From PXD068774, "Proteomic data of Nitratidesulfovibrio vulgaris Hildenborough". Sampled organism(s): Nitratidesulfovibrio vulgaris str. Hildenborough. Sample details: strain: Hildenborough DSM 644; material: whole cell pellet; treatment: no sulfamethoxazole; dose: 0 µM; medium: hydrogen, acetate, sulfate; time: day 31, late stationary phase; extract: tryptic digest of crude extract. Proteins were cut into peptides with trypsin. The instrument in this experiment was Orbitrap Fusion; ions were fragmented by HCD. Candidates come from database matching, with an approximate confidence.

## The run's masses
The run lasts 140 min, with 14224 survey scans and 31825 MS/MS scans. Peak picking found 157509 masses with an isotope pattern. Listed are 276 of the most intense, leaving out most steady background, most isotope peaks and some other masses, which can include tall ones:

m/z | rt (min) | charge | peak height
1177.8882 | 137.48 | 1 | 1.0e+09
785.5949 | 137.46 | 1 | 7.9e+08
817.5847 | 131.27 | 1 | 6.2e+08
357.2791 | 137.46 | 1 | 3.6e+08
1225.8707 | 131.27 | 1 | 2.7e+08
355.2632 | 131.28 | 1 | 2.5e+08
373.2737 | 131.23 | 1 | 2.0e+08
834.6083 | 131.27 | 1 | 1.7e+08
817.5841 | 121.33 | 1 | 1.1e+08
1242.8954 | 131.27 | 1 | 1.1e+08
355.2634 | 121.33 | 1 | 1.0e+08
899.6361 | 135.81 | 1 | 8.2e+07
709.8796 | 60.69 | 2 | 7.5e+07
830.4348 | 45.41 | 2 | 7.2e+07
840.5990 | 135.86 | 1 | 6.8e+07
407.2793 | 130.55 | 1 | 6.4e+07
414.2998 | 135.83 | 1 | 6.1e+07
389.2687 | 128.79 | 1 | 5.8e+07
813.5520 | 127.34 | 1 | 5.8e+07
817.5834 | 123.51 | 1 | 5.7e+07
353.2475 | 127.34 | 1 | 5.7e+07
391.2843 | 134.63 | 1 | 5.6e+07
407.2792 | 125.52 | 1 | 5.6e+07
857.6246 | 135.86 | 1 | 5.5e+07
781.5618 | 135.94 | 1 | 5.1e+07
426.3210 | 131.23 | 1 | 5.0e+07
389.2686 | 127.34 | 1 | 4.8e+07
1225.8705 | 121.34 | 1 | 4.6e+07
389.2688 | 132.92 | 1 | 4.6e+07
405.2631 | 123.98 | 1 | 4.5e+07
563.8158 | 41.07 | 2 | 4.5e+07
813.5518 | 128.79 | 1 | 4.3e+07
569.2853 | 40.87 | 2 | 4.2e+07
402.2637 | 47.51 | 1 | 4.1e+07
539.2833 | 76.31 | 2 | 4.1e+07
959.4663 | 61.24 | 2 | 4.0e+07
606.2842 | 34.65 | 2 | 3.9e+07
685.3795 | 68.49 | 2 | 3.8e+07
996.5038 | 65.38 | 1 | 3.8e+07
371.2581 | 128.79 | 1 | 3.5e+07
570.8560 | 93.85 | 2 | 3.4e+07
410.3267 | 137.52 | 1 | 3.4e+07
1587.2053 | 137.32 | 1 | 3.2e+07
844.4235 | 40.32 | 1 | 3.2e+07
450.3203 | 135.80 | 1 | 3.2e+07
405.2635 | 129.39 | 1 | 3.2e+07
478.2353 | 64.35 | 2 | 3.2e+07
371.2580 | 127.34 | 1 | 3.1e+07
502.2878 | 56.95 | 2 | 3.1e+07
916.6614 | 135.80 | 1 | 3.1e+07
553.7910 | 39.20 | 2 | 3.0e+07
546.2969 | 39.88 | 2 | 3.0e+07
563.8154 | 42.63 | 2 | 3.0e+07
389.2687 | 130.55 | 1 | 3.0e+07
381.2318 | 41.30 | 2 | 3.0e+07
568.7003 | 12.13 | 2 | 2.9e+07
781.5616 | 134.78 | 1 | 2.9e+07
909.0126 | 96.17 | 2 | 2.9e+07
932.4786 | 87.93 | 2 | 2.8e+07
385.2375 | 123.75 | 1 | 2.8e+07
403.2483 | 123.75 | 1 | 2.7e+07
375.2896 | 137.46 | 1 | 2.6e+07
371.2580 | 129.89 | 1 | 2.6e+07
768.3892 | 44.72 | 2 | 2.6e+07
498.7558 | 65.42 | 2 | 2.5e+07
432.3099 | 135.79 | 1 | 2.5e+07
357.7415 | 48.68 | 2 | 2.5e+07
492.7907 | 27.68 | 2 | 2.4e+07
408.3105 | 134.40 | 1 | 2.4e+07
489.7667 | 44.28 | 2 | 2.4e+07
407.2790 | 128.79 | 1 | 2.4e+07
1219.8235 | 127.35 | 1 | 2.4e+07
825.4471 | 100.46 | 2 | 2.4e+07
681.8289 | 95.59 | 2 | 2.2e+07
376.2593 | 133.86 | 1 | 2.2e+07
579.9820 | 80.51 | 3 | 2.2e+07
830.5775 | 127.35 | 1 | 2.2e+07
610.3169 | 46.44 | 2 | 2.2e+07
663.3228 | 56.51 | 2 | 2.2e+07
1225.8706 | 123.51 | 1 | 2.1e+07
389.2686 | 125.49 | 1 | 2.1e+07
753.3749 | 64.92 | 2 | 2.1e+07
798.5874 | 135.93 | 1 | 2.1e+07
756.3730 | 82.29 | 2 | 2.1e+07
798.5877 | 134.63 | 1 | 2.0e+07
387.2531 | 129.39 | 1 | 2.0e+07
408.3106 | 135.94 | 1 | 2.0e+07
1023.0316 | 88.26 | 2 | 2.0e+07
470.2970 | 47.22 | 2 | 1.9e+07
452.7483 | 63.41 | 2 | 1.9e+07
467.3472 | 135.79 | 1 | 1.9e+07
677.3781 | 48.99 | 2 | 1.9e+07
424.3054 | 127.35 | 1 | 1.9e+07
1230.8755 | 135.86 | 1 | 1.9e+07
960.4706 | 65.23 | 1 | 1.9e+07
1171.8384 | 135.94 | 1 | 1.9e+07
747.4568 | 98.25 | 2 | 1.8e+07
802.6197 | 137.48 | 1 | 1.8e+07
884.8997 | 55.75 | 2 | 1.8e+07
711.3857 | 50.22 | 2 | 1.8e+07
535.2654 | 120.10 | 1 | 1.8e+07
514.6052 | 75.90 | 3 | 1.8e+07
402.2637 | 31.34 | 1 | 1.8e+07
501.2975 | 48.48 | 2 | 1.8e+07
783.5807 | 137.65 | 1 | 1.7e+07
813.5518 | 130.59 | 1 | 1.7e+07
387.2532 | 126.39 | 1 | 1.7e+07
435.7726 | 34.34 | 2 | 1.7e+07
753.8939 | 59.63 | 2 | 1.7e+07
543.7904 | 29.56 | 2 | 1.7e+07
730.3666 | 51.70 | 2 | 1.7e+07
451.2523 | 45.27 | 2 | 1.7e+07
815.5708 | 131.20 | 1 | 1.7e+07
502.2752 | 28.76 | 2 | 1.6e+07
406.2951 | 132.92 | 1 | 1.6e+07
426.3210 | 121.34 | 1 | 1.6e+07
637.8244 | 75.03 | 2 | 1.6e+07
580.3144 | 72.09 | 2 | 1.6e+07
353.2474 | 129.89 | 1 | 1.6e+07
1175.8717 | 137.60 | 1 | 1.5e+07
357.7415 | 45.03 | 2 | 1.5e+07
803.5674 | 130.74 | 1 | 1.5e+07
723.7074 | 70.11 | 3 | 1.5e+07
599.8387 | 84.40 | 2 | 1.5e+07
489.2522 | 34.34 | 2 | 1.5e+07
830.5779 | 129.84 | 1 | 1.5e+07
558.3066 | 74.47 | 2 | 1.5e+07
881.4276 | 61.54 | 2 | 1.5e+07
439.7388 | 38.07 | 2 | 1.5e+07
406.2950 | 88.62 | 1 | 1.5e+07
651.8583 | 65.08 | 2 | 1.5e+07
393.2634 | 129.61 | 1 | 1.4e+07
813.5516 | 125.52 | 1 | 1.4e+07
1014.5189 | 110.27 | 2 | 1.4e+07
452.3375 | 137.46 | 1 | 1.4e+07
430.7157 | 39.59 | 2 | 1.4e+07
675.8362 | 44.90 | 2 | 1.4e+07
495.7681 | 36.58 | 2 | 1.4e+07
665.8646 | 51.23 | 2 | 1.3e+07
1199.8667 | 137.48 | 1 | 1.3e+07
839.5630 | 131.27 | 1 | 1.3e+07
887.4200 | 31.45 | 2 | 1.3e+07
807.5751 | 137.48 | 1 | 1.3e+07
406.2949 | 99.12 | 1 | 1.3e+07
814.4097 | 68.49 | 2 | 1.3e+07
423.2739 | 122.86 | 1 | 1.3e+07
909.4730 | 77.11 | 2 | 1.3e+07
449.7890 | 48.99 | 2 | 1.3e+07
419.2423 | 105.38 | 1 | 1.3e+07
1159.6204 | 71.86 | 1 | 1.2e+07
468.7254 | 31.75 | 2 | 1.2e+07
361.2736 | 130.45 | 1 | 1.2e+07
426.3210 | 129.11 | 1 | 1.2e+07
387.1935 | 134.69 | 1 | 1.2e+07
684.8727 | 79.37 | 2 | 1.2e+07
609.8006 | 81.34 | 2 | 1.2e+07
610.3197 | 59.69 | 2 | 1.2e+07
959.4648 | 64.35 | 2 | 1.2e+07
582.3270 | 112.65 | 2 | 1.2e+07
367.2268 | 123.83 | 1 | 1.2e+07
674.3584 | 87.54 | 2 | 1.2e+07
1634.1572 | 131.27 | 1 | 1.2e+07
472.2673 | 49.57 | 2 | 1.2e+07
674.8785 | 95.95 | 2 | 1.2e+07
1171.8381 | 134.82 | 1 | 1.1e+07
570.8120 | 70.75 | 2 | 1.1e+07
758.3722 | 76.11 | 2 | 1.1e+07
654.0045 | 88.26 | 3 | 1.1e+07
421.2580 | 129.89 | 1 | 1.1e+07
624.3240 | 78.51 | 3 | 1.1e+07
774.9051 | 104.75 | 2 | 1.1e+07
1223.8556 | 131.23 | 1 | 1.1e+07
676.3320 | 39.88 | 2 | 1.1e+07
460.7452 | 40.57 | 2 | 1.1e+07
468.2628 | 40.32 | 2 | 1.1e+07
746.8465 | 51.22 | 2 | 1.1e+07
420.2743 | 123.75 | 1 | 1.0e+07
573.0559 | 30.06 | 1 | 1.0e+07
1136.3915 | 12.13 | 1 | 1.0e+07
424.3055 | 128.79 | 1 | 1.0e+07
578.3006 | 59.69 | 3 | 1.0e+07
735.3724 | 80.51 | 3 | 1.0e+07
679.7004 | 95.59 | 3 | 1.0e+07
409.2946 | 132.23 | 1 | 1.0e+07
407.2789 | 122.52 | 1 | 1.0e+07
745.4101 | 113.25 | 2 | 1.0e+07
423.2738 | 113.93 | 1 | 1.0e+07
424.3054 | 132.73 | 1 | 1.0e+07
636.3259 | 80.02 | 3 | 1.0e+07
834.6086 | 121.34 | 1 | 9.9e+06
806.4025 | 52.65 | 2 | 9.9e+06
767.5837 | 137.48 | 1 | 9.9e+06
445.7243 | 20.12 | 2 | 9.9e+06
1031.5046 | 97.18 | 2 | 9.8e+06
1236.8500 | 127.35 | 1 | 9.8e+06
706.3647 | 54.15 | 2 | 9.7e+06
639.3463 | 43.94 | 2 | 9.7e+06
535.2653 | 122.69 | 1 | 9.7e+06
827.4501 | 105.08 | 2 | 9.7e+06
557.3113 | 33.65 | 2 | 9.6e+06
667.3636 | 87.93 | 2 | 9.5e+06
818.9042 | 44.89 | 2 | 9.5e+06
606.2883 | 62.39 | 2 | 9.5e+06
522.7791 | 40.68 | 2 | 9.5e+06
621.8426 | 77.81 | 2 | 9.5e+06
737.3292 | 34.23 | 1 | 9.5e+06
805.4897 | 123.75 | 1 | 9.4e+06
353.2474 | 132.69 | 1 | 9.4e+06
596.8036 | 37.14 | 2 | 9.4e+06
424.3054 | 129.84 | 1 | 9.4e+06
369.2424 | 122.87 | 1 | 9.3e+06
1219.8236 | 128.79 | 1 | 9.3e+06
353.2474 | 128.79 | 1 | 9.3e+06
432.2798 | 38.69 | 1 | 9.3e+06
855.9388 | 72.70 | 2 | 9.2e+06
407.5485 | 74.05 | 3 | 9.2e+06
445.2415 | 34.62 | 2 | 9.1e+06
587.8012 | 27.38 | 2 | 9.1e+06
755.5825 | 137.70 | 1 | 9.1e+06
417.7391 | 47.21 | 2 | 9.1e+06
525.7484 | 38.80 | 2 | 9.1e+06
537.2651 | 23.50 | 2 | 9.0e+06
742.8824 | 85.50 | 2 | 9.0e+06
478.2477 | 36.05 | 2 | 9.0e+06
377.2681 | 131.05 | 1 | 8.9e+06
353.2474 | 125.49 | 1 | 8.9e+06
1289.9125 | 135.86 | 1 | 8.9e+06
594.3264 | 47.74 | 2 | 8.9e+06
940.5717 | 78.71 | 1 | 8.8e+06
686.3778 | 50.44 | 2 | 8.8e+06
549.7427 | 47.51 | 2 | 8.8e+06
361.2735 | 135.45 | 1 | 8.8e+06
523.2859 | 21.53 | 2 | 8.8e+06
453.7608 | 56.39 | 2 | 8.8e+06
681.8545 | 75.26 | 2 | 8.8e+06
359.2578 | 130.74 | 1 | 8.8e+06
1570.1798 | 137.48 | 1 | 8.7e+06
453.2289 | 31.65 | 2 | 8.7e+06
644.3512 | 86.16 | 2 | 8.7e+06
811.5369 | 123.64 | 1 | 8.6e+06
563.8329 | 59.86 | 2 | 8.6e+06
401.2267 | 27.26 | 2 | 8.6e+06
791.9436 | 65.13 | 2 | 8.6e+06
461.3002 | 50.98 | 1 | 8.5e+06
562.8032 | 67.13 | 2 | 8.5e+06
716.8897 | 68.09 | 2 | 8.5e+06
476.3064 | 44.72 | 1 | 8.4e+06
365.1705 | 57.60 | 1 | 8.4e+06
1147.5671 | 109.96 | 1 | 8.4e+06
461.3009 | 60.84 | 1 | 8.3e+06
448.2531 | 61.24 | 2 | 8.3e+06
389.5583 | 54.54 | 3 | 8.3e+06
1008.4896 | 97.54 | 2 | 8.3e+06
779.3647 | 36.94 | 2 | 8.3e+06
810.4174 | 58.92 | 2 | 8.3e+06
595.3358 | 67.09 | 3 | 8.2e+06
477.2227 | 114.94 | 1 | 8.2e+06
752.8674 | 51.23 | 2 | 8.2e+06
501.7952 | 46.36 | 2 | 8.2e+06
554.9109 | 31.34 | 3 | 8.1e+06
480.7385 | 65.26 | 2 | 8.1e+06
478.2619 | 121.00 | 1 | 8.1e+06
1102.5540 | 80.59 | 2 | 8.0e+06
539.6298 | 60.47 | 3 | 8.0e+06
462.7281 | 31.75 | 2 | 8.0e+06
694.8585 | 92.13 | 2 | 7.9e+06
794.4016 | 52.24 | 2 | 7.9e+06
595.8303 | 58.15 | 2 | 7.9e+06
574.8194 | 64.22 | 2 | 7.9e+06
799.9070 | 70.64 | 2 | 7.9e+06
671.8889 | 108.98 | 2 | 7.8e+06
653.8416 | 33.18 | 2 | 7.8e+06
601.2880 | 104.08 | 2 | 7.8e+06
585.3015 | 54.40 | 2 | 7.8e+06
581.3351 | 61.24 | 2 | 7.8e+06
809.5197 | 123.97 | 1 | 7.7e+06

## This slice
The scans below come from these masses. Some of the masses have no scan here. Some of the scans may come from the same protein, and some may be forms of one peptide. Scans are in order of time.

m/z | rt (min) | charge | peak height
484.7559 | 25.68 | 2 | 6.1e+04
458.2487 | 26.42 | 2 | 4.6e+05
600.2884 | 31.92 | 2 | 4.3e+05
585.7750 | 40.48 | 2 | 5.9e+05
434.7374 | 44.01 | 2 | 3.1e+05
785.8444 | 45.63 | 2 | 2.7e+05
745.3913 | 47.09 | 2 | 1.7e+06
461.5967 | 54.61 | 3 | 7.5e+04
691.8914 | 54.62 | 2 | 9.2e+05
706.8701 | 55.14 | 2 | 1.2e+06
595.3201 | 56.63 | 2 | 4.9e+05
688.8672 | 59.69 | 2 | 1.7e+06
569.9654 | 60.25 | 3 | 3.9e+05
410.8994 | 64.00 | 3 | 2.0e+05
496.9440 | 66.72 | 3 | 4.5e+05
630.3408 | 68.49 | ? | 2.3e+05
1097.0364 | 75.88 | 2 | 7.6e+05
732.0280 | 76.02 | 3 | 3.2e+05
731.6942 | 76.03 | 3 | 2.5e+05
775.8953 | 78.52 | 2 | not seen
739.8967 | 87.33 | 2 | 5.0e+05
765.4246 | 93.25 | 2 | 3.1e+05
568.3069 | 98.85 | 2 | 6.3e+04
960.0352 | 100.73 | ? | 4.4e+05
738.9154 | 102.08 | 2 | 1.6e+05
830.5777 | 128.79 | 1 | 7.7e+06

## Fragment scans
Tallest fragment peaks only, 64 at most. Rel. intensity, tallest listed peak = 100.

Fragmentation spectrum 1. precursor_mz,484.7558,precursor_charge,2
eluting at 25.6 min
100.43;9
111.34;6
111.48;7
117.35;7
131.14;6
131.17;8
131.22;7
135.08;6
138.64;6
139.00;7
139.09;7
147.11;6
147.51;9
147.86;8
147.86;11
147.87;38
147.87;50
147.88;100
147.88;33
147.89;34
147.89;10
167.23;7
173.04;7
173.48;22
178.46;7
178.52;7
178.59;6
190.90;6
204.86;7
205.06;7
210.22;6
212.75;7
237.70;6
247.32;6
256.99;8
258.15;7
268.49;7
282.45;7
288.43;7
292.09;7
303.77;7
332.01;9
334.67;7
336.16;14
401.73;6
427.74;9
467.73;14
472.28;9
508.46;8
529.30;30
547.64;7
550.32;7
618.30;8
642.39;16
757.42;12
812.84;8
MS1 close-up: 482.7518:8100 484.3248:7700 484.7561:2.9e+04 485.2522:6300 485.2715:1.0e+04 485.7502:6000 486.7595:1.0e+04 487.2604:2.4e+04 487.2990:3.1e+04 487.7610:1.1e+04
Peak annotations: 147.11 -> y(1) +K; 472.28 -> y(4) +PVE; 529.30 -> y(5) +G; 642.39 -> y(6) +L; 757.42 -> y(7) +D; 427.74 -> y(8)(2+) +P; 258.15 -> y(2)-18
Candidate: NPDLGPVEK
Confidence in the match: 0.90

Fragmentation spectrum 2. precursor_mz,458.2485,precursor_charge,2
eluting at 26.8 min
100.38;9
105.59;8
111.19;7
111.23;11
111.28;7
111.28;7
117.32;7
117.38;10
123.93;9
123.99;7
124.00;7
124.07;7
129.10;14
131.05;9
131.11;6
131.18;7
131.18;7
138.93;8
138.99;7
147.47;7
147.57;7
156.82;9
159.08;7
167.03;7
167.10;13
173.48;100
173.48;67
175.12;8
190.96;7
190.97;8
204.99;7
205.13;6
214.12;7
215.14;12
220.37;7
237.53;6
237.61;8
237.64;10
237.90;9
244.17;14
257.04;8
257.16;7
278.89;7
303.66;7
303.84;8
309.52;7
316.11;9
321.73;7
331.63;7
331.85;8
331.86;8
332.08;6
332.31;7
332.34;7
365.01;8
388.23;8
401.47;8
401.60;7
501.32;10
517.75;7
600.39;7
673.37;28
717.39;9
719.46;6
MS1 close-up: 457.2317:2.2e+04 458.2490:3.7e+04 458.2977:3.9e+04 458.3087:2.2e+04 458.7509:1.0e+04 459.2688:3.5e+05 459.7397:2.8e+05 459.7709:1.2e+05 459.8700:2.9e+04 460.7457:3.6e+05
Peak annotations: 175.12 -> y(1) +R; 388.23 -> y(4) +VGG; 501.32 -> y(5) +L; 600.39 -> y(6) +V; 316.11 -> b(3) +DAE; 159.08 -> a(2)
Candidate: DAEVLVGGR
Confidence in the match: 0.90

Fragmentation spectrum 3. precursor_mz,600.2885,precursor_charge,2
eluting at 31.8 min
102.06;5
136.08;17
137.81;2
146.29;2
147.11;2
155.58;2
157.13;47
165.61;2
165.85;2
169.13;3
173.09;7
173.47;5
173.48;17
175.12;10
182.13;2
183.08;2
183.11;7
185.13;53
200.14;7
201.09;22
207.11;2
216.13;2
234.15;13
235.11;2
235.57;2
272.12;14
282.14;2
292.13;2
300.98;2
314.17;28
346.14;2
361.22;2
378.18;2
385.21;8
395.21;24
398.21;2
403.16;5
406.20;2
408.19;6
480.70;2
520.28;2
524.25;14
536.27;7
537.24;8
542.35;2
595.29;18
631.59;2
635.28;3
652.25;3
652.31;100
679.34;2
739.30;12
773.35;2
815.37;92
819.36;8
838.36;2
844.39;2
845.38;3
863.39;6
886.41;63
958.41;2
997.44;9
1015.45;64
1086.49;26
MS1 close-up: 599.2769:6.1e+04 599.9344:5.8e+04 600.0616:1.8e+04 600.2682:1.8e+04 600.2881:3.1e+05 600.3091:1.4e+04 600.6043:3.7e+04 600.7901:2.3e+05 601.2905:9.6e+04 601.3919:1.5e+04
Peak annotations: 175.12 -> y(1) +R; 395.21 -> y(3) +GY; 524.25 -> y(4) +E; 595.29 -> y(5) +A; 652.31 -> y(6) +G; 815.37 -> y(7) +Y; 408.19 -> y(7)(2+); 886.41 -> y(8) +A; 1015.45 -> y(9) +E; 1086.49 -> y(10) +A; 185.13 -> b(2) +LA; 314.17 -> b(3) +E; 385.21 -> b(4) +A; 378.18 -> y(3)-17; 635.28 -> y(6)-17; 997.44 -> y(9)-18; 844.39 -> b(9)-18; 157.13 -> a(2); 173.09 -> AE-28 internal; 183.08 -> AE-18 internal; 201.09 -> AE internal; 207.11 -> AY-28 internal; 235.11 -> AY internal; 272.12 -> AEA internal; 292.13 -> AYG internal; 102.06 -> Imm-E; 136.08 -> Imm-Y
Candidate: LAEAYGAEGYR
Confidence in the match: 0.99

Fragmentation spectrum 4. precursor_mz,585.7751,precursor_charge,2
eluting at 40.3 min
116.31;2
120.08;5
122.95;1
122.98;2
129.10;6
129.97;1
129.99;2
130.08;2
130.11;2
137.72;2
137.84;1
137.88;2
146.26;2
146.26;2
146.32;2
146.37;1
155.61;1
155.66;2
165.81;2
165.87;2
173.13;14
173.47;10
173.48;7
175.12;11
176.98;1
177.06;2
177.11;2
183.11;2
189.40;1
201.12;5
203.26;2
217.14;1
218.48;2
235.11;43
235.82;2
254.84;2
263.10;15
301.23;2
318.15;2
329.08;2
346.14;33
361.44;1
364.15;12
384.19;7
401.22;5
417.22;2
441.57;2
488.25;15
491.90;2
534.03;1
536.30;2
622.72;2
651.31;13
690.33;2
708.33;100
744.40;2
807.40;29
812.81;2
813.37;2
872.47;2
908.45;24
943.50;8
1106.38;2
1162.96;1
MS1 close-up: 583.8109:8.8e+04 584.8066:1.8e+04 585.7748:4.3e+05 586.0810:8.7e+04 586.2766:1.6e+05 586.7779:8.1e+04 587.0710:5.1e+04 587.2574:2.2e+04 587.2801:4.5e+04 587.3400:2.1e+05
Peak annotations: 175.12 -> y(1) +R; 401.22 -> y(3) +PE; 488.25 -> y(4) +S; 651.31 -> y(5) +Y; 708.33 -> y(6) +G; 807.40 -> y(7) +V; 908.45 -> y(8) +T; 263.10 -> b(2) +DF; 364.15 -> b(3) +T; 384.19 -> y(3)-17; 690.33 -> y(6)-18; 346.14 -> b(3)-18; 235.11 -> a(2); 173.13 -> TV-28 internal; 183.11 -> TV-18 internal; 201.12 -> TV internal; 120.08 -> Imm-F
Candidate: DFTVGYSPER
Confidence in the match: 0.99

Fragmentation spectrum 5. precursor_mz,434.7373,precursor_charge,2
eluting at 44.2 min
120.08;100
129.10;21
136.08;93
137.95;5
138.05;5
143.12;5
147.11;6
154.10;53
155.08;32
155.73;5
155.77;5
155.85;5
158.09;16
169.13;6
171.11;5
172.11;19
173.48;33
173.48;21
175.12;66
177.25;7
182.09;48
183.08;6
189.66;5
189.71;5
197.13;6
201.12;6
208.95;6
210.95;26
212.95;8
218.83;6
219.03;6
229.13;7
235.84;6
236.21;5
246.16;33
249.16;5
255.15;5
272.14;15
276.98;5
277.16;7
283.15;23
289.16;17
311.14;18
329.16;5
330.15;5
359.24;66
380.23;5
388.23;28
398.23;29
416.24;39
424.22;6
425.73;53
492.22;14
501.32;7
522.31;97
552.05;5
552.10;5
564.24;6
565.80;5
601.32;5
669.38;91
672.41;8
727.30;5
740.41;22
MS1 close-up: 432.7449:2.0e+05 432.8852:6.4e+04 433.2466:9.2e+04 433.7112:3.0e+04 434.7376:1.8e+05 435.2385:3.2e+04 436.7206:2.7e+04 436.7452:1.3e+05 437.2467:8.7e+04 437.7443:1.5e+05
Peak annotations: 175.12 -> y(1) +R; 246.16 -> y(2) +A; 359.24 -> y(3) +L; 522.31 -> y(4) +Y; 669.38 -> y(5) +F; 740.41 -> y(6) +A; 158.09 -> y(1)-17; 229.13 -> y(2)-17; 182.09 -> b(2)-18; 183.08 -> b(2)-17; 329.16 -> b(3)-18; 330.15 -> b(3)-17; 492.22 -> b(4)-18; 172.11 -> a(2); 425.73 -> precursor-18(2+); 249.16 -> YL-28 internal; 277.16 -> YL internal; 283.15 -> FY-28 internal; 311.14 -> FY internal; 424.22 -> FYL internal; 120.08 -> Imm-F; 136.08 -> Imm-Y
Candidate: QAFYLAR
Confidence in the match: 0.99

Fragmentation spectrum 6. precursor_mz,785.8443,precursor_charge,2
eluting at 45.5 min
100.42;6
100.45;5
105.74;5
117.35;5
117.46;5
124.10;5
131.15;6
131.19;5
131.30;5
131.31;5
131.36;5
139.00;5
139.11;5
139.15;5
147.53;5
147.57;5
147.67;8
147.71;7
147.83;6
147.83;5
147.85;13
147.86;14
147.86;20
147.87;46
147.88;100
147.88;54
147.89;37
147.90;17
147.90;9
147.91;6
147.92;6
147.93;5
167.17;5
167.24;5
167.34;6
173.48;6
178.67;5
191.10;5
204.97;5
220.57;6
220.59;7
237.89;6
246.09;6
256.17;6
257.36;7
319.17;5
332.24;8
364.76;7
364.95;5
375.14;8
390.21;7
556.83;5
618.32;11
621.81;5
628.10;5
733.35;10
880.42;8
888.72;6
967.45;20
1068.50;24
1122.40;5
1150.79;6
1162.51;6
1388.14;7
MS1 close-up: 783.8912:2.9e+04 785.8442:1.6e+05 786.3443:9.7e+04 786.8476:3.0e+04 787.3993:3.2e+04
Peak annotations: 319.17 -> y(3) +SGR; 390.21 -> y(4) +A; 618.32 -> y(6) +DI; 733.35 -> y(7) +D; 880.42 -> y(8) +F; 967.45 -> y(9) +S; 1068.50 -> y(10) +T; 246.09 -> b(2) +MN; 375.14 -> b(3) +E
Candidate: MNEQTSFDDIASGR
Confidence in the match: 0.90

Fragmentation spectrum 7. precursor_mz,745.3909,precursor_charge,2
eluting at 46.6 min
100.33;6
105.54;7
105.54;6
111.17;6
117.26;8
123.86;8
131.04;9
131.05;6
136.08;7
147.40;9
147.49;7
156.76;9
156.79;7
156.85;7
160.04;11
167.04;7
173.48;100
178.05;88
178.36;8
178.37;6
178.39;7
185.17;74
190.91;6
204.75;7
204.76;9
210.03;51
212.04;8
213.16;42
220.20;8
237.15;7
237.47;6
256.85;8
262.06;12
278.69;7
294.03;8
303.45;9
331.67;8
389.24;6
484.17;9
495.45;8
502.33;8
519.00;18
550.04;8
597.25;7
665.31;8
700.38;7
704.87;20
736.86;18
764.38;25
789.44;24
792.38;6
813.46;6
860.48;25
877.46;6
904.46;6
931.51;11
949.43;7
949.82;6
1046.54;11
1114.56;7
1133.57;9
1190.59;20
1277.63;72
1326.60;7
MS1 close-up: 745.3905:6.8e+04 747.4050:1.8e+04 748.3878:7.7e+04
Peak annotations: 389.24 -> y(3) +LEK; 502.33 -> y(4) +L; 789.44 -> y(7) +TAD; 860.48 -> y(8) +A; 931.51 -> y(9) +A; 1046.54 -> y(10) +D; 1133.57 -> y(11) +S; 1190.59 -> y(12) +G; 1277.63 -> y(13) +S; 213.16 -> b(2) +IV; 185.17 -> a(2)
Candidate: IVSGSDAATADLLEK
Confidence in the match: 0.99

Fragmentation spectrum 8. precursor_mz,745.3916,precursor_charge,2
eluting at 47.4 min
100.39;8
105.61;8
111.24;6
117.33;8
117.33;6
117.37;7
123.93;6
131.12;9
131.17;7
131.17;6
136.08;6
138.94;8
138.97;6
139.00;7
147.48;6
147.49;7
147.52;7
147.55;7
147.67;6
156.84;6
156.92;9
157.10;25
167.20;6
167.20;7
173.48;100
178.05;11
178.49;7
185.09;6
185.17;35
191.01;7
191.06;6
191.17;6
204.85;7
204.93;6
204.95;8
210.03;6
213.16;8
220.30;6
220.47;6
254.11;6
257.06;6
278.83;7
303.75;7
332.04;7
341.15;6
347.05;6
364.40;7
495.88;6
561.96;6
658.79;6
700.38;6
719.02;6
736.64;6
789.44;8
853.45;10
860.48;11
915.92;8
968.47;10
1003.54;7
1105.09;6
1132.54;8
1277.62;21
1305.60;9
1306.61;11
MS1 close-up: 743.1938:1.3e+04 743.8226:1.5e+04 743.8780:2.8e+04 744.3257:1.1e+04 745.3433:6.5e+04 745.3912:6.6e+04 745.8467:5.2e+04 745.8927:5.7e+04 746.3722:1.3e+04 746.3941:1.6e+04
Same precursor as scan 7. Shared peaks include scan 7's b(2), y(7), y(8) and y(13).
Peak annotations: 789.44 -> y(7); 860.48 -> y(8) +A; 1277.62 -> y(13); 213.16 -> b(2) +IV; 185.17 -> a(2)
Candidate: IVSGSDAATADLLEK
Confidence in the match: 0.60

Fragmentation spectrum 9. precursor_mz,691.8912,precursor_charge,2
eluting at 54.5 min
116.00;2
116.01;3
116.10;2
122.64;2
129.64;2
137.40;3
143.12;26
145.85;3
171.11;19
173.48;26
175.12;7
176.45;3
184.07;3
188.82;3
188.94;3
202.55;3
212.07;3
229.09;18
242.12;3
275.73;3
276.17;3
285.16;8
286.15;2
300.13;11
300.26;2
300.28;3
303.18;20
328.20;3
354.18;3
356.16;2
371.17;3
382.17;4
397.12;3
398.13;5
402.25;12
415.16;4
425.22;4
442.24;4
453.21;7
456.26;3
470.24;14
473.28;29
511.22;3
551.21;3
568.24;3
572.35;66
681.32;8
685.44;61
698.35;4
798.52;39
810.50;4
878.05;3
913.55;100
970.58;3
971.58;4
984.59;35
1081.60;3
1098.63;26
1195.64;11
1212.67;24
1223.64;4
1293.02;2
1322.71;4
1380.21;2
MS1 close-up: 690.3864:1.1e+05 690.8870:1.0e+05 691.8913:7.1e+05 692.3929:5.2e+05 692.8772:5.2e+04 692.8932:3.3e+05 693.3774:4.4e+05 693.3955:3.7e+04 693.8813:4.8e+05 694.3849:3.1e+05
Peak annotations: 175.12 -> y(1) +R; 303.18 -> y(3) +GA; 402.25 -> y(4) +V; 473.28 -> y(5) +A; 572.35 -> y(6) +V; 685.44 -> y(7) +I; 798.52 -> y(8) +L; 913.55 -> y(9) +D; 984.59 -> y(10) +A; 1098.63 -> y(11) +N; 1212.67 -> y(12) +N; 171.11 -> b(2) +AV; 285.16 -> b(3) +N; 470.24 -> b(5) +NA; 698.35 -> b(7) +DL; 286.15 -> y(3)-17; 456.26 -> y(5)-17; 1081.60 -> y(11)-17; 1195.64 -> y(12)-17; 382.17 -> b(4)-17; 453.21 -> b(5)-17; 568.24 -> b(6)-17; 681.32 -> b(7)-17; 143.12 -> a(2); 442.24 -> a(5); 229.09 -> NN internal; 300.13 -> NNA internal; 415.16 -> NNAD internal
Candidate: AVNNADLIVAVGAR
Confidence in the match: 0.99

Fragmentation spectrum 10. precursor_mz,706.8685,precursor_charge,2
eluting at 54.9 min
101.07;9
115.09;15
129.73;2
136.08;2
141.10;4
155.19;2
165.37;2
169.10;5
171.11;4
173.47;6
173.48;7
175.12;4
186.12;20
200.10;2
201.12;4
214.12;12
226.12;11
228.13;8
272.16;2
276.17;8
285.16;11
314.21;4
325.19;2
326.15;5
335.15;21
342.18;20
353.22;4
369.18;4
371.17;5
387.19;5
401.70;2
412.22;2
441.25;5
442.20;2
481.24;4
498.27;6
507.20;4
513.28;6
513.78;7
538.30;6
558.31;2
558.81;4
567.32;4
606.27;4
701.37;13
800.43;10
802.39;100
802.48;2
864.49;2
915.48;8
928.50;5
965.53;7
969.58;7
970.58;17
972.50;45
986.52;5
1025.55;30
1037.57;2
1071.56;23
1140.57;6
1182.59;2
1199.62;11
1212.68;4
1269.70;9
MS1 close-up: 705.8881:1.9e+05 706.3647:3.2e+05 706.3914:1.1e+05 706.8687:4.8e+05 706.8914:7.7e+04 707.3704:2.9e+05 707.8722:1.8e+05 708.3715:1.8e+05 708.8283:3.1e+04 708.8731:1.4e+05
Peak annotations: 175.12 -> y(1) +R; 335.15 -> y(2) +C(cam); 507.20 -> y(4) +GD; 606.27 -> y(5) +V; 802.39 -> y(7) +PV; 401.70 -> y(7)(2+); 915.48 -> y(8) +I; 972.50 -> y(9) +G; 1071.56 -> y(10) +V; 1199.62 -> y(11) +Q; 214.12 -> b(2) +NV; 342.18 -> b(3) +Q; 441.25 -> b(4) +V; 498.27 -> b(5) +G; 1182.59 -> y(11)-17; 481.24 -> b(5)-17; 186.12 -> a(2); 228.13 -> VQ internal; 285.16 -> QVG internal; 353.22 -> PVVG internal; 101.07 -> Imm-Q
Candidate: NVQVGIPVVGDC(cam)R
Confidence in the match: 0.99
Probable second peptide in the scan: LGTDPQVYYLSR/2 at m/z 706.36, with 171.11 -> b(2); 272.16 -> b(3); 387.19 -> b(4); 538.30 -> y(4); 701.37 -> y(5); 800.43 -> y(6); 928.50 -> y(7); 1025.55 -> y(8); 1140.57 -> y(9)

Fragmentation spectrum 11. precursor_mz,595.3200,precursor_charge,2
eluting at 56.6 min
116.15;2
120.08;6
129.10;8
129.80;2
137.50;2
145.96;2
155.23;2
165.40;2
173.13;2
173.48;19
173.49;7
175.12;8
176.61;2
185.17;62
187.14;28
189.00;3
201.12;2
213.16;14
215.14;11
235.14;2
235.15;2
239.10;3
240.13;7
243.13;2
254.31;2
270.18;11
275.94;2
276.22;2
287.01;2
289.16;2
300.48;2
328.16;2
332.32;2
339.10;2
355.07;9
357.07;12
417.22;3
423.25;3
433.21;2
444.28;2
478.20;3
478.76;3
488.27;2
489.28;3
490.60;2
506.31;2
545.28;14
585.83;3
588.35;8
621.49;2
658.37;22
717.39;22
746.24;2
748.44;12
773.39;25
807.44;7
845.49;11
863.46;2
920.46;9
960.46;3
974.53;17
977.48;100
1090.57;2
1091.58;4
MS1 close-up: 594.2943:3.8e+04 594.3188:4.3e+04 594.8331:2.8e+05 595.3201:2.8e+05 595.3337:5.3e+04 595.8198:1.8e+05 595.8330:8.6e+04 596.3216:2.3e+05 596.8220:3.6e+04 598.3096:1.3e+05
Peak annotations: 175.12 -> y(1) +R; 289.16 -> y(2) +N; 417.22 -> y(3) +Q; 545.28 -> y(4) +Q; 658.37 -> y(5) +I; 773.39 -> y(6) +D; 920.46 -> y(7) +F; 977.48 -> y(8) +G; 1090.57 -> y(9) +I; 213.16 -> b(2) +VI; 270.18 -> b(3) +G; 960.46 -> y(8)-17; 185.17 -> a(2); 433.21 -> IGFD internal; 120.08 -> Imm-F
Candidate: VIGFDIQQNR
Confidence in the match: 0.99
Probable second peptide in the scan: TLEKEVNSLR/2 at m/z 594.83, with 215.14 -> b(2); 489.28 -> y(4); 588.35 -> y(5); 717.39 -> y(6); 845.49 -> y(7); 974.53 -> y(8)

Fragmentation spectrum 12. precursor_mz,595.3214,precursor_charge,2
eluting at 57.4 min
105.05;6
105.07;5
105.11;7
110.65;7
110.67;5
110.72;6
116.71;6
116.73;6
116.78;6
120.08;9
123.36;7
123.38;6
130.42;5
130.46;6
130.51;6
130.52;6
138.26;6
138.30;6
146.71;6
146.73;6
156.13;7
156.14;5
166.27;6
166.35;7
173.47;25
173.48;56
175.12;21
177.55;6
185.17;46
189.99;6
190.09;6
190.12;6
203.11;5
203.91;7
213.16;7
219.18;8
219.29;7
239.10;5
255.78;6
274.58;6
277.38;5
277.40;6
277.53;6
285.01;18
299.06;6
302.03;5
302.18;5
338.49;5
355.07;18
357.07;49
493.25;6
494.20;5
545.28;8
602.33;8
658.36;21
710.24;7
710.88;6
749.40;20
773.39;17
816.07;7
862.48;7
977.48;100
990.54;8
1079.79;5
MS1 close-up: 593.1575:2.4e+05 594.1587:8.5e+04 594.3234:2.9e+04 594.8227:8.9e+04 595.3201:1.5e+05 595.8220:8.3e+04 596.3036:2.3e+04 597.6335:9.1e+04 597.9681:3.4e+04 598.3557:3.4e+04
The same precursor as scan 11. The peaks in common include scan 11's b(2), y(1), y(4), y(5), y(6) and y(8).
Peak annotations: 175.12 -> y(1) +R; 545.28 -> y(4) +QQN; 658.36 -> y(5) +I; 773.39 -> y(6) +D; 977.48 -> y(8) +GF; 213.16 -> b(2) +VI; 185.17 -> a(2); 120.08 -> Imm-F
Candidate: VIGFDIQQNR
Confidence in the match: 0.98
Probable second peptide in the scan: TPQLFVNVDR/2 at m/z 594.82, with 602.33 -> y(5); 749.40 -> y(6); 862.48 -> y(7); 990.54 -> y(8)

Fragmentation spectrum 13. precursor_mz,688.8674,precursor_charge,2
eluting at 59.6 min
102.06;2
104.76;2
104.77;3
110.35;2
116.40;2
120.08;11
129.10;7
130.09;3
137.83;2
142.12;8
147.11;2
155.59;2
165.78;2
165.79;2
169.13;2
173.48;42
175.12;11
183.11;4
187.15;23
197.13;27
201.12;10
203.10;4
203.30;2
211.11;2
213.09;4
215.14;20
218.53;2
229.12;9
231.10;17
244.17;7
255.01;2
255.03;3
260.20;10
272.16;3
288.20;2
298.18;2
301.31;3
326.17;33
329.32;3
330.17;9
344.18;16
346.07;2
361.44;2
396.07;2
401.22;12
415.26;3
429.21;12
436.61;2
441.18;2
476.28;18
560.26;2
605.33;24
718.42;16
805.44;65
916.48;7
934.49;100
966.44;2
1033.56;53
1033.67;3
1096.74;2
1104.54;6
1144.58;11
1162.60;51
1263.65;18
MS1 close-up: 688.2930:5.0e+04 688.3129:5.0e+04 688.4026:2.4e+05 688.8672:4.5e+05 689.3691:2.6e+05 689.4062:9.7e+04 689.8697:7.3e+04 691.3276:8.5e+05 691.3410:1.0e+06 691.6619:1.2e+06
Peak annotations: 175.12 -> y(1) +R; 288.20 -> y(2) +L; 476.28 -> y(4) +ST; 605.33 -> y(5) +E; 718.42 -> y(6) +L; 805.44 -> y(7) +S; 934.49 -> y(8) +E; 1033.56 -> y(9) +V; 1162.60 -> y(10) +E; 1263.65 -> y(11) +T; 215.14 -> b(2) +IT; 344.18 -> b(3) +E; 916.48 -> y(8)-18; 1144.58 -> y(10)-18; 197.13 -> b(2)-18; 326.17 -> b(3)-18; 187.15 -> a(2); 183.11 -> SL-18 internal; 201.12 -> SL internal; 203.10 -> TE-28 internal; 211.11 -> EV-18 internal; 213.09 -> TE-18 internal; 229.12 -> EV internal; 231.10 -> TE internal; 330.17 -> TEV internal; 102.06 -> Imm-E
Candidate: ITEVESLESTLR
Confidence in the match: 0.99

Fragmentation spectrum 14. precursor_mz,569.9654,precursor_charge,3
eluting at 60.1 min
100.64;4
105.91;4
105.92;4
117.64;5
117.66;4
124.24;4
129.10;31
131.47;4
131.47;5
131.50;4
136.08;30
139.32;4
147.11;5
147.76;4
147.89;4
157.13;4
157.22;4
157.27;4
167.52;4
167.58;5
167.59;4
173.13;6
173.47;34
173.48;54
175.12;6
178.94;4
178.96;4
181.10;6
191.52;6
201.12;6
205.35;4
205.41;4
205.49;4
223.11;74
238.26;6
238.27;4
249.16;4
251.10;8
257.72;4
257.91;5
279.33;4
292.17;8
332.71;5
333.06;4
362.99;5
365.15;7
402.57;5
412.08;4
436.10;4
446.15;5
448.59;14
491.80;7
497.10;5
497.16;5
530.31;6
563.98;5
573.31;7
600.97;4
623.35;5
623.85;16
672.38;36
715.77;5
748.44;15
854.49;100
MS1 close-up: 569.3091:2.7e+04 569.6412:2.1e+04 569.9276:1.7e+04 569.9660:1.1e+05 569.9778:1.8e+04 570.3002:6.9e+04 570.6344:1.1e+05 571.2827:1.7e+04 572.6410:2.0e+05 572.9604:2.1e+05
Peak annotations: 175.12 -> y(1) +R; 530.31 -> y(4) +NQI; 854.49 -> y(7) +PNL; 491.80 -> y(8)(2+) +K; 623.85 -> y(10)(2+) +TY; 672.38 -> y(11)(2+) +P; 448.59 -> y(11)(3+); 251.10 -> b(2) +SY; 365.15 -> b(3) +N; 223.11 -> a(2); 292.17 -> YK internal; 136.08 -> Imm-Y
Candidate: SYNPTYKPNLNQIR
Confidence in the match: 0.99

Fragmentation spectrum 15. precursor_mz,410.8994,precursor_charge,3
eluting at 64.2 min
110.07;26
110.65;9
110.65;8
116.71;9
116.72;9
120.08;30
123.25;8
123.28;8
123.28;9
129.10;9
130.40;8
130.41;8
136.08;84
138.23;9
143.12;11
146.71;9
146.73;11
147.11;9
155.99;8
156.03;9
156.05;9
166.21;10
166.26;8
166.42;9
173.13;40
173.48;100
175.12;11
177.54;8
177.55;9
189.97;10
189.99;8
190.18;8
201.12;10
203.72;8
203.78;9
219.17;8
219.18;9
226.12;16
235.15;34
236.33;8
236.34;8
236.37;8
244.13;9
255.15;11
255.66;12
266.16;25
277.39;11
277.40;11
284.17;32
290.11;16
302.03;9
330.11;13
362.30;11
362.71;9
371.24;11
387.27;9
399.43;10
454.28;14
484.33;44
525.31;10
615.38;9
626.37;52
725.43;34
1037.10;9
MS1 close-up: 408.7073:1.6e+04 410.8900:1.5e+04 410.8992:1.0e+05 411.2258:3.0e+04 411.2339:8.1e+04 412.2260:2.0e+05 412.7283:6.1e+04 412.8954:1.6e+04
Peak annotations: 147.11 -> y(1) +K; 284.17 -> y(2) +H; 454.28 -> y(4) +GI; 525.31 -> y(5) +A; 626.37 -> y(6) +T; 725.43 -> y(7) +V; 129.10 -> y(1)-18; 266.16 -> y(2)-18; 235.15 -> a(2); 226.12 -> GSV-18 internal; 244.13 -> GSV internal; 110.07 -> Imm-H; 136.08 -> Imm-Y
Candidate: VYGSVVTAGIHK
Confidence in the match: 0.99

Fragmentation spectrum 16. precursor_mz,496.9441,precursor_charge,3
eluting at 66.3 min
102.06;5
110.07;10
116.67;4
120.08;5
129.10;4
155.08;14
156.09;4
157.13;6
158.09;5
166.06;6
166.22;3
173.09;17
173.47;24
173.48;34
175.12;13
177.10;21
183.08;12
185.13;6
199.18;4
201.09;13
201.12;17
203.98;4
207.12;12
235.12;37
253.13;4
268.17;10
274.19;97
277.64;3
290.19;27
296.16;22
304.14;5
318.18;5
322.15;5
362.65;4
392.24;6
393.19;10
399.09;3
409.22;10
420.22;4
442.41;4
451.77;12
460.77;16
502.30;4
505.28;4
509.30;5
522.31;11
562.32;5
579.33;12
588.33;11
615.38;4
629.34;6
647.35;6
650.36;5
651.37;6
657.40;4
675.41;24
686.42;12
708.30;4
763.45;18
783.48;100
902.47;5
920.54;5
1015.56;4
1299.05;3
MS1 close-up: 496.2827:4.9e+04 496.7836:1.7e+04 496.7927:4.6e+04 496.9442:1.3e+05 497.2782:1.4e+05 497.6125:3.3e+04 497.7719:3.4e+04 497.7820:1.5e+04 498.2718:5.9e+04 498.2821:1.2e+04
Peak annotations: 175.12 -> y(1) +R; 274.19 -> y(2) +V; 502.30 -> y(4) +ID; 615.38 -> y(5) +I; 686.42 -> y(6) +A; 783.48 -> y(7) +P; 392.24 -> y(7)(2+); 920.54 -> y(8) +H; 460.77 -> y(8)(2+); 509.30 -> y(9)(2+) +P; 588.33 -> y(11)(2+) +AS; 201.09 -> b(2) +EA; 158.09 -> y(1)-17; 451.77 -> y(8)-18(2+); 579.33 -> y(11)-18(2+); 183.08 -> b(2)-18; 296.16 -> b(3)-18; 102.06 -> a(1); 173.09 -> a(2); 157.13 -> AL-28 internal; 185.13 -> AL internal; 207.12 -> PH-28 internal; 235.12 -> PH internal; 304.14 -> SPH-18 internal; 322.15 -> SPH internal; 393.19 -> ASPH internal; 110.07 -> Imm-H
Candidate: EALASPHPAIIDVR
Confidence in the match: 0.99

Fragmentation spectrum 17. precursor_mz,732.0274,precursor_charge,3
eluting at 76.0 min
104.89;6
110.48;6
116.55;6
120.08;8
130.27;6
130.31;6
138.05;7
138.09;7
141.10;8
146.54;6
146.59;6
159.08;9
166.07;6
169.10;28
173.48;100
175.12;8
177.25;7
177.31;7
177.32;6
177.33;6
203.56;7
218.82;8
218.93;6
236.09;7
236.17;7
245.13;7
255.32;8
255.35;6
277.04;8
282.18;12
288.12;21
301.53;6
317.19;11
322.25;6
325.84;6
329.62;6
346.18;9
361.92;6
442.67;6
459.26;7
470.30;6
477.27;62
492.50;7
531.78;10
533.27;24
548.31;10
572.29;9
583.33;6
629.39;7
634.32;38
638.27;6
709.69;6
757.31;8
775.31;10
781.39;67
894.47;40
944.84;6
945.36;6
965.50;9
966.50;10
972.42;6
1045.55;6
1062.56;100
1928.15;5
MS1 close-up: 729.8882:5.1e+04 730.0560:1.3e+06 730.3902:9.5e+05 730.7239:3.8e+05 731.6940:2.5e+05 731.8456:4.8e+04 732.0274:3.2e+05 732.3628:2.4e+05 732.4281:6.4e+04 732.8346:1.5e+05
Peak annotations: 175.12 -> y(1) +R; 317.19 -> y(3) +AA; 533.27 -> y(5) +TD; 634.32 -> y(6) +T; 781.39 -> y(7) +F; 894.47 -> y(8) +L; 965.50 -> y(9) +A; 1062.56 -> y(10) +P; 531.78 -> y(10)(2+); 159.08 -> b(2) +TG; 288.12 -> b(3) +E; 775.31 -> b(8); 757.31 -> b(8)-18; 141.10 -> PA-28 internal; 169.10 -> PA internal; 282.18 -> PAL internal; 120.08 -> Imm-F; 966.50 -> y(9) iso1
Candidate: TGEVDDASLAATPALFTTDAAR picked at isotope +1
Confidence in the match: 0.99

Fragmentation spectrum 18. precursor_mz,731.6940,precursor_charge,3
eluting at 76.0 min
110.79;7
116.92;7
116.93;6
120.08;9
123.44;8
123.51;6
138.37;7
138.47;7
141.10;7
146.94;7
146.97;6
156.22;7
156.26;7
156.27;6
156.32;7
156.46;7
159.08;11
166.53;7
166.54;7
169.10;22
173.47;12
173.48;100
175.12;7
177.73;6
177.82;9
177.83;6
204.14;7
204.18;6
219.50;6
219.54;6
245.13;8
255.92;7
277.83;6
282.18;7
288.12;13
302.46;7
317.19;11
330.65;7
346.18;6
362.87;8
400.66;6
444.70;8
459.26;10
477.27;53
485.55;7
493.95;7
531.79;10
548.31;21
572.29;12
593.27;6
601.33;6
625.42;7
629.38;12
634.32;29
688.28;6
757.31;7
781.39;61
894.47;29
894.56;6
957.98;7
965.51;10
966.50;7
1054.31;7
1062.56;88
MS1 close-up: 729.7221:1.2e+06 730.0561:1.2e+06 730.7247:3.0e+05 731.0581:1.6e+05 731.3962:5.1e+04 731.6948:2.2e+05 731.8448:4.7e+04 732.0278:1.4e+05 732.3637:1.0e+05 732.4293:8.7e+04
Peak annotations: 175.12 -> y(1) +R; 317.19 -> y(3) +AA; 634.32 -> y(6) +TTD; 781.39 -> y(7) +F; 894.47 -> y(8) +L; 965.51 -> y(9) +A; 1062.56 -> y(10) +P; 531.79 -> y(10)(2+); 159.08 -> b(2) +TG; 288.12 -> b(3) +E; 688.28 -> b(7); 757.31 -> b(8)-18; 282.18 -> PAL internal; 120.08 -> Imm-F
Candidate: TGEVDDASLAATPALFTTDAAR
Confidence in the match: 0.90

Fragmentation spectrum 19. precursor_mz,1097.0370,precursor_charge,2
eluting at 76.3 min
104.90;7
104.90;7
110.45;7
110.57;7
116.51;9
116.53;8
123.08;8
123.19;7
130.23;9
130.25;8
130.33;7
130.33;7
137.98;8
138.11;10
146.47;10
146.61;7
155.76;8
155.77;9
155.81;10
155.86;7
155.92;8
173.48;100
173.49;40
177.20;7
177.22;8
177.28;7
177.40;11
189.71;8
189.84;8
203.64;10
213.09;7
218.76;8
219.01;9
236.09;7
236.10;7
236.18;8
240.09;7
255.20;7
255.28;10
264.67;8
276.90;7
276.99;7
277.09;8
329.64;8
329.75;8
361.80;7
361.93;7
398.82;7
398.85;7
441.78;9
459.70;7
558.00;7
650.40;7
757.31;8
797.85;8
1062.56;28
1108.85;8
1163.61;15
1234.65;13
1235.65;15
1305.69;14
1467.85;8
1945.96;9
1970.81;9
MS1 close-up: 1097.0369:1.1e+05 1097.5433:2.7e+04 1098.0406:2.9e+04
Peak annotations: 1062.56 -> y(10); 1163.61 -> y(11) +T; 1234.65 -> y(12) +A; 1305.69 -> y(13) +A; 757.31 -> b(8)-18; 1235.65 -> y(12) iso1
Candidate: TGEVDDASLAATPALFTTDAAR
Confidence in the match: 0.60

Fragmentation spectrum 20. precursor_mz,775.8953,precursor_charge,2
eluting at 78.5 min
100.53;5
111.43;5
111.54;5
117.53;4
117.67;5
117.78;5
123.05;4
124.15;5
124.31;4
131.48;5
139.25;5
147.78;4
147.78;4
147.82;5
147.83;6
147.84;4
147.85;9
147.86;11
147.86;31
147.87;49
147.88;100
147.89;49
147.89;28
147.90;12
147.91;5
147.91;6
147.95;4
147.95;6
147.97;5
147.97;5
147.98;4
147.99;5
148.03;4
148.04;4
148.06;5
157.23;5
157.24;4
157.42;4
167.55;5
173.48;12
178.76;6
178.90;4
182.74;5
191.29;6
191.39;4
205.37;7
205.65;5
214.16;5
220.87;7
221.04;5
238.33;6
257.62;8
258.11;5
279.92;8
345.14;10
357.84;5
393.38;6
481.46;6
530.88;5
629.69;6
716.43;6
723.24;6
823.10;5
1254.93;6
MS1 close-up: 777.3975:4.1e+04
Peak annotations: no ion series assigned
Candidate: unassigned

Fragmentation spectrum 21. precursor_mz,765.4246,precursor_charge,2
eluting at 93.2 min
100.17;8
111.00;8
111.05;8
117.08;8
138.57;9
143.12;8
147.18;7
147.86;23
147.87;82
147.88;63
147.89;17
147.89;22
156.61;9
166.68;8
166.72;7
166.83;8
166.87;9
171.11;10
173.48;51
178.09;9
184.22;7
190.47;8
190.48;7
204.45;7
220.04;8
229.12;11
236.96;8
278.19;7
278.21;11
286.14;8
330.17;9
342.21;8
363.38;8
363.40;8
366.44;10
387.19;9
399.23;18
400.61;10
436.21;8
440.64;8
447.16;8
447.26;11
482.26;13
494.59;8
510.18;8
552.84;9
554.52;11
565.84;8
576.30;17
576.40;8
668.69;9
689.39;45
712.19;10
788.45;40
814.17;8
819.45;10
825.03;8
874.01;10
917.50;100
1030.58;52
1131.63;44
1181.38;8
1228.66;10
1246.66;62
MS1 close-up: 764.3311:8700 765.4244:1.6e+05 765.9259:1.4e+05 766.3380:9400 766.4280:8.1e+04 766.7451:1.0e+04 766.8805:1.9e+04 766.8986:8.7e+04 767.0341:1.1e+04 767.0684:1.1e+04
Peak annotations: 447.26 -> y(5); 576.30 -> y(6) +E; 689.39 -> y(7) +L; 788.45 -> y(8) +V; 917.50 -> y(9) +E; 1030.58 -> y(10) +L; 1131.63 -> y(11) +T; 1246.66 -> y(12) +D; 171.11 -> b(2) +LG; 399.23 -> b(4) +ID; 482.26 -> b(5)-18; 143.12 -> a(2); 229.12 -> ID internal; 286.14 -> GID internal; 330.17 -> IDT internal; 342.21 -> LEV internal; 387.19 -> GIDT internal
Candidate: LGIDTLEVLEAAGTK
Confidence in the match: 0.99

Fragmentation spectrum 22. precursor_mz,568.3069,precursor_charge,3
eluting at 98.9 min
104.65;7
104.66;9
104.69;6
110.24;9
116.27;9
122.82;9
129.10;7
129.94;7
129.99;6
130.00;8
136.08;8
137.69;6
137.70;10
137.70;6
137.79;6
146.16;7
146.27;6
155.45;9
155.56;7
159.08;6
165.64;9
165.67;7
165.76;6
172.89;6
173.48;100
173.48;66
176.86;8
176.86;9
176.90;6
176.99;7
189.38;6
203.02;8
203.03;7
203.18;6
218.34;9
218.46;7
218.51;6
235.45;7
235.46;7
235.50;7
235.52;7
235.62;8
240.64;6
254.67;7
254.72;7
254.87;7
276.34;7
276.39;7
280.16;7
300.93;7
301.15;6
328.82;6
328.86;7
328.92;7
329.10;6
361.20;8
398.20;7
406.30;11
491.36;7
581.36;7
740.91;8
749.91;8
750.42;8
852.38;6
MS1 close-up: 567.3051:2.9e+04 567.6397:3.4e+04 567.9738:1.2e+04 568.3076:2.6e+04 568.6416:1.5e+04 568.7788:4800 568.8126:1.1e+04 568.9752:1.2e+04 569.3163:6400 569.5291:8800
Peak annotations: no ion series assigned
Candidate: unassigned

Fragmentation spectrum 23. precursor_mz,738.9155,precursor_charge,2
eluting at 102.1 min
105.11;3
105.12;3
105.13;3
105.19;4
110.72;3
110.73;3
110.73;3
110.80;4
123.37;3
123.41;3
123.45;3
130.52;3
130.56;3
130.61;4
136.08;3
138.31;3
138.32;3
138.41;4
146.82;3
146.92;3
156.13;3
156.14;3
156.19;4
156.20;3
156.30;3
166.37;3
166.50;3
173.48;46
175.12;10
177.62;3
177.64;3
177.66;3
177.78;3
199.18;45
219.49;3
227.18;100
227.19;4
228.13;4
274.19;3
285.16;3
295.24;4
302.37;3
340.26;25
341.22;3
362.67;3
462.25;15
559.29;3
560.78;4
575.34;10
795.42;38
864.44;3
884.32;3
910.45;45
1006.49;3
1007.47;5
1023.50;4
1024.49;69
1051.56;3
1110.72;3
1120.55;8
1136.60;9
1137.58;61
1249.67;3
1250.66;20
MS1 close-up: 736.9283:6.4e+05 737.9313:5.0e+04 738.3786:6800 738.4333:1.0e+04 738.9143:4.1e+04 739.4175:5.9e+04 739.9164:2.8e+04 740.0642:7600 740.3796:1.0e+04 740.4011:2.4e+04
Peak annotations: 175.12 -> y(1) +R; 274.19 -> y(2) +V; 462.25 -> y(4) +GM; 575.34 -> y(5) +L; 795.42 -> y(7) +GY; 910.45 -> y(8) +N(deam); 1024.49 -> y(9) +N; 1137.58 -> y(10) +L; 1250.66 -> y(11) +I; 227.18 -> b(2) +IL; 340.26 -> b(3) +I; 1007.47 -> y(9)-17; 1120.55 -> y(10)-17; 560.78 -> y(10)-17(2+); 199.18 -> a(2); 228.13 -> LN internal; 341.22 -> ILN internal; 136.08 -> Imm-Y
Candidate: ILILNN(deam)GYLGMVR
Confidence in the match: 0.99

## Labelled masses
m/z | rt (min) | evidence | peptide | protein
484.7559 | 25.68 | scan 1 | NPDLGPVEK | UDP-glucose/GDP-mannose dehydrogenase family protein (Q725J7)
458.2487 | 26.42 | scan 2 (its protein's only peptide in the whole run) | DAEVLVGGR | cobL (rests on one peptide)
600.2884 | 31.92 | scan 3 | LAEAYGAEGYR | ilvB-2
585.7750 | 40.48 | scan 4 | DFTVGYSPER | UDP-glucose/GDP-mannose dehydrogenase family protein (Q725J7)
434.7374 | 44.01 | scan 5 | QAFYLAR | ilvB-2
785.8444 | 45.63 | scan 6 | MNEQTSFDDIASGR | UDP-glucose/GDP-mannose dehydrogenase family protein (Q725J7)
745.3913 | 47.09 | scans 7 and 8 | IVSGSDAATADLLEK | UDP-glucose/GDP-mannose dehydrogenase family protein (Q725J7)
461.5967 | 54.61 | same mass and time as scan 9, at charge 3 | AVNNADLIVAVGAR | ilvB-2
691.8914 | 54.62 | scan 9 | AVNNADLIVAVGAR | ilvB-2
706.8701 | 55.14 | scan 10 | NVQVGIPVVGDC(cam)R | ilvB-2
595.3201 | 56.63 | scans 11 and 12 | VIGFDIQQNR | UDP-glucose/GDP-mannose dehydrogenase family protein (Q725J7)
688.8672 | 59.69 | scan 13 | ITEVESLESTLR | ilvB-2
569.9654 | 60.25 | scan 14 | SYNPTYKPNLNQIR | ilvB-2
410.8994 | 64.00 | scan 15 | VYGSVVTAGIHK | UDP-glucose/GDP-mannose dehydrogenase family protein (Q725J7)
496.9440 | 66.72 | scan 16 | EALASPHPAIIDVR | ilvB-2
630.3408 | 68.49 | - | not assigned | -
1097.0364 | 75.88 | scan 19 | TGEVDDASLAATPALFTTDAAR (uncertain) | UDP-glucose/GDP-mannose dehydrogenase family protein (Q725J7), if the peptide is right
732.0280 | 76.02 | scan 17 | TGEVDDASLAATPALFTTDAAR picked at isotope +1 | UDP-glucose/GDP-mannose dehydrogenase family protein (Q725J7)
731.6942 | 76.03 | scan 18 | TGEVDDASLAATPALFTTDAAR | UDP-glucose/GDP-mannose dehydrogenase family protein (Q725J7)
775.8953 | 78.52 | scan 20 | not assigned | -
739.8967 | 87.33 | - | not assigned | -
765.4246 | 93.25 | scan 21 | LGIDTLEVLEAAGTK | UDP-glucose/GDP-mannose dehydrogenase family protein (Q725J7)
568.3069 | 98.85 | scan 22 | not assigned | -
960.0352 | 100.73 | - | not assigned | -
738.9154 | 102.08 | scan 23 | ILILNN(deam)GYLGMVR | ilvB-2
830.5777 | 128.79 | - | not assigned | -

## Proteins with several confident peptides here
- Scans 1, 4, 6, 7, 11, 12, 15, 17, 18 and 21: 8 peptides of UDP-glucose/GDP-mannose dehydrogenase family protein (DVU_3176, Q725J7). These scans cover residues 1-14, 39-48, 59-80, 100-108, 153-162, 178-204 and 239-253 of its 440 residues. Scans 8 and 19 may belong here too.
- Scans 3, 5, 9, 10, 13, 14, 16 and 23: 8 peptides of Acetolactate synthase (ilvB-2, Q3V892). These scans cover residues 143-149, 181-194, 266-279, 310-322, 467-479 and 504-540 of its 563 residues.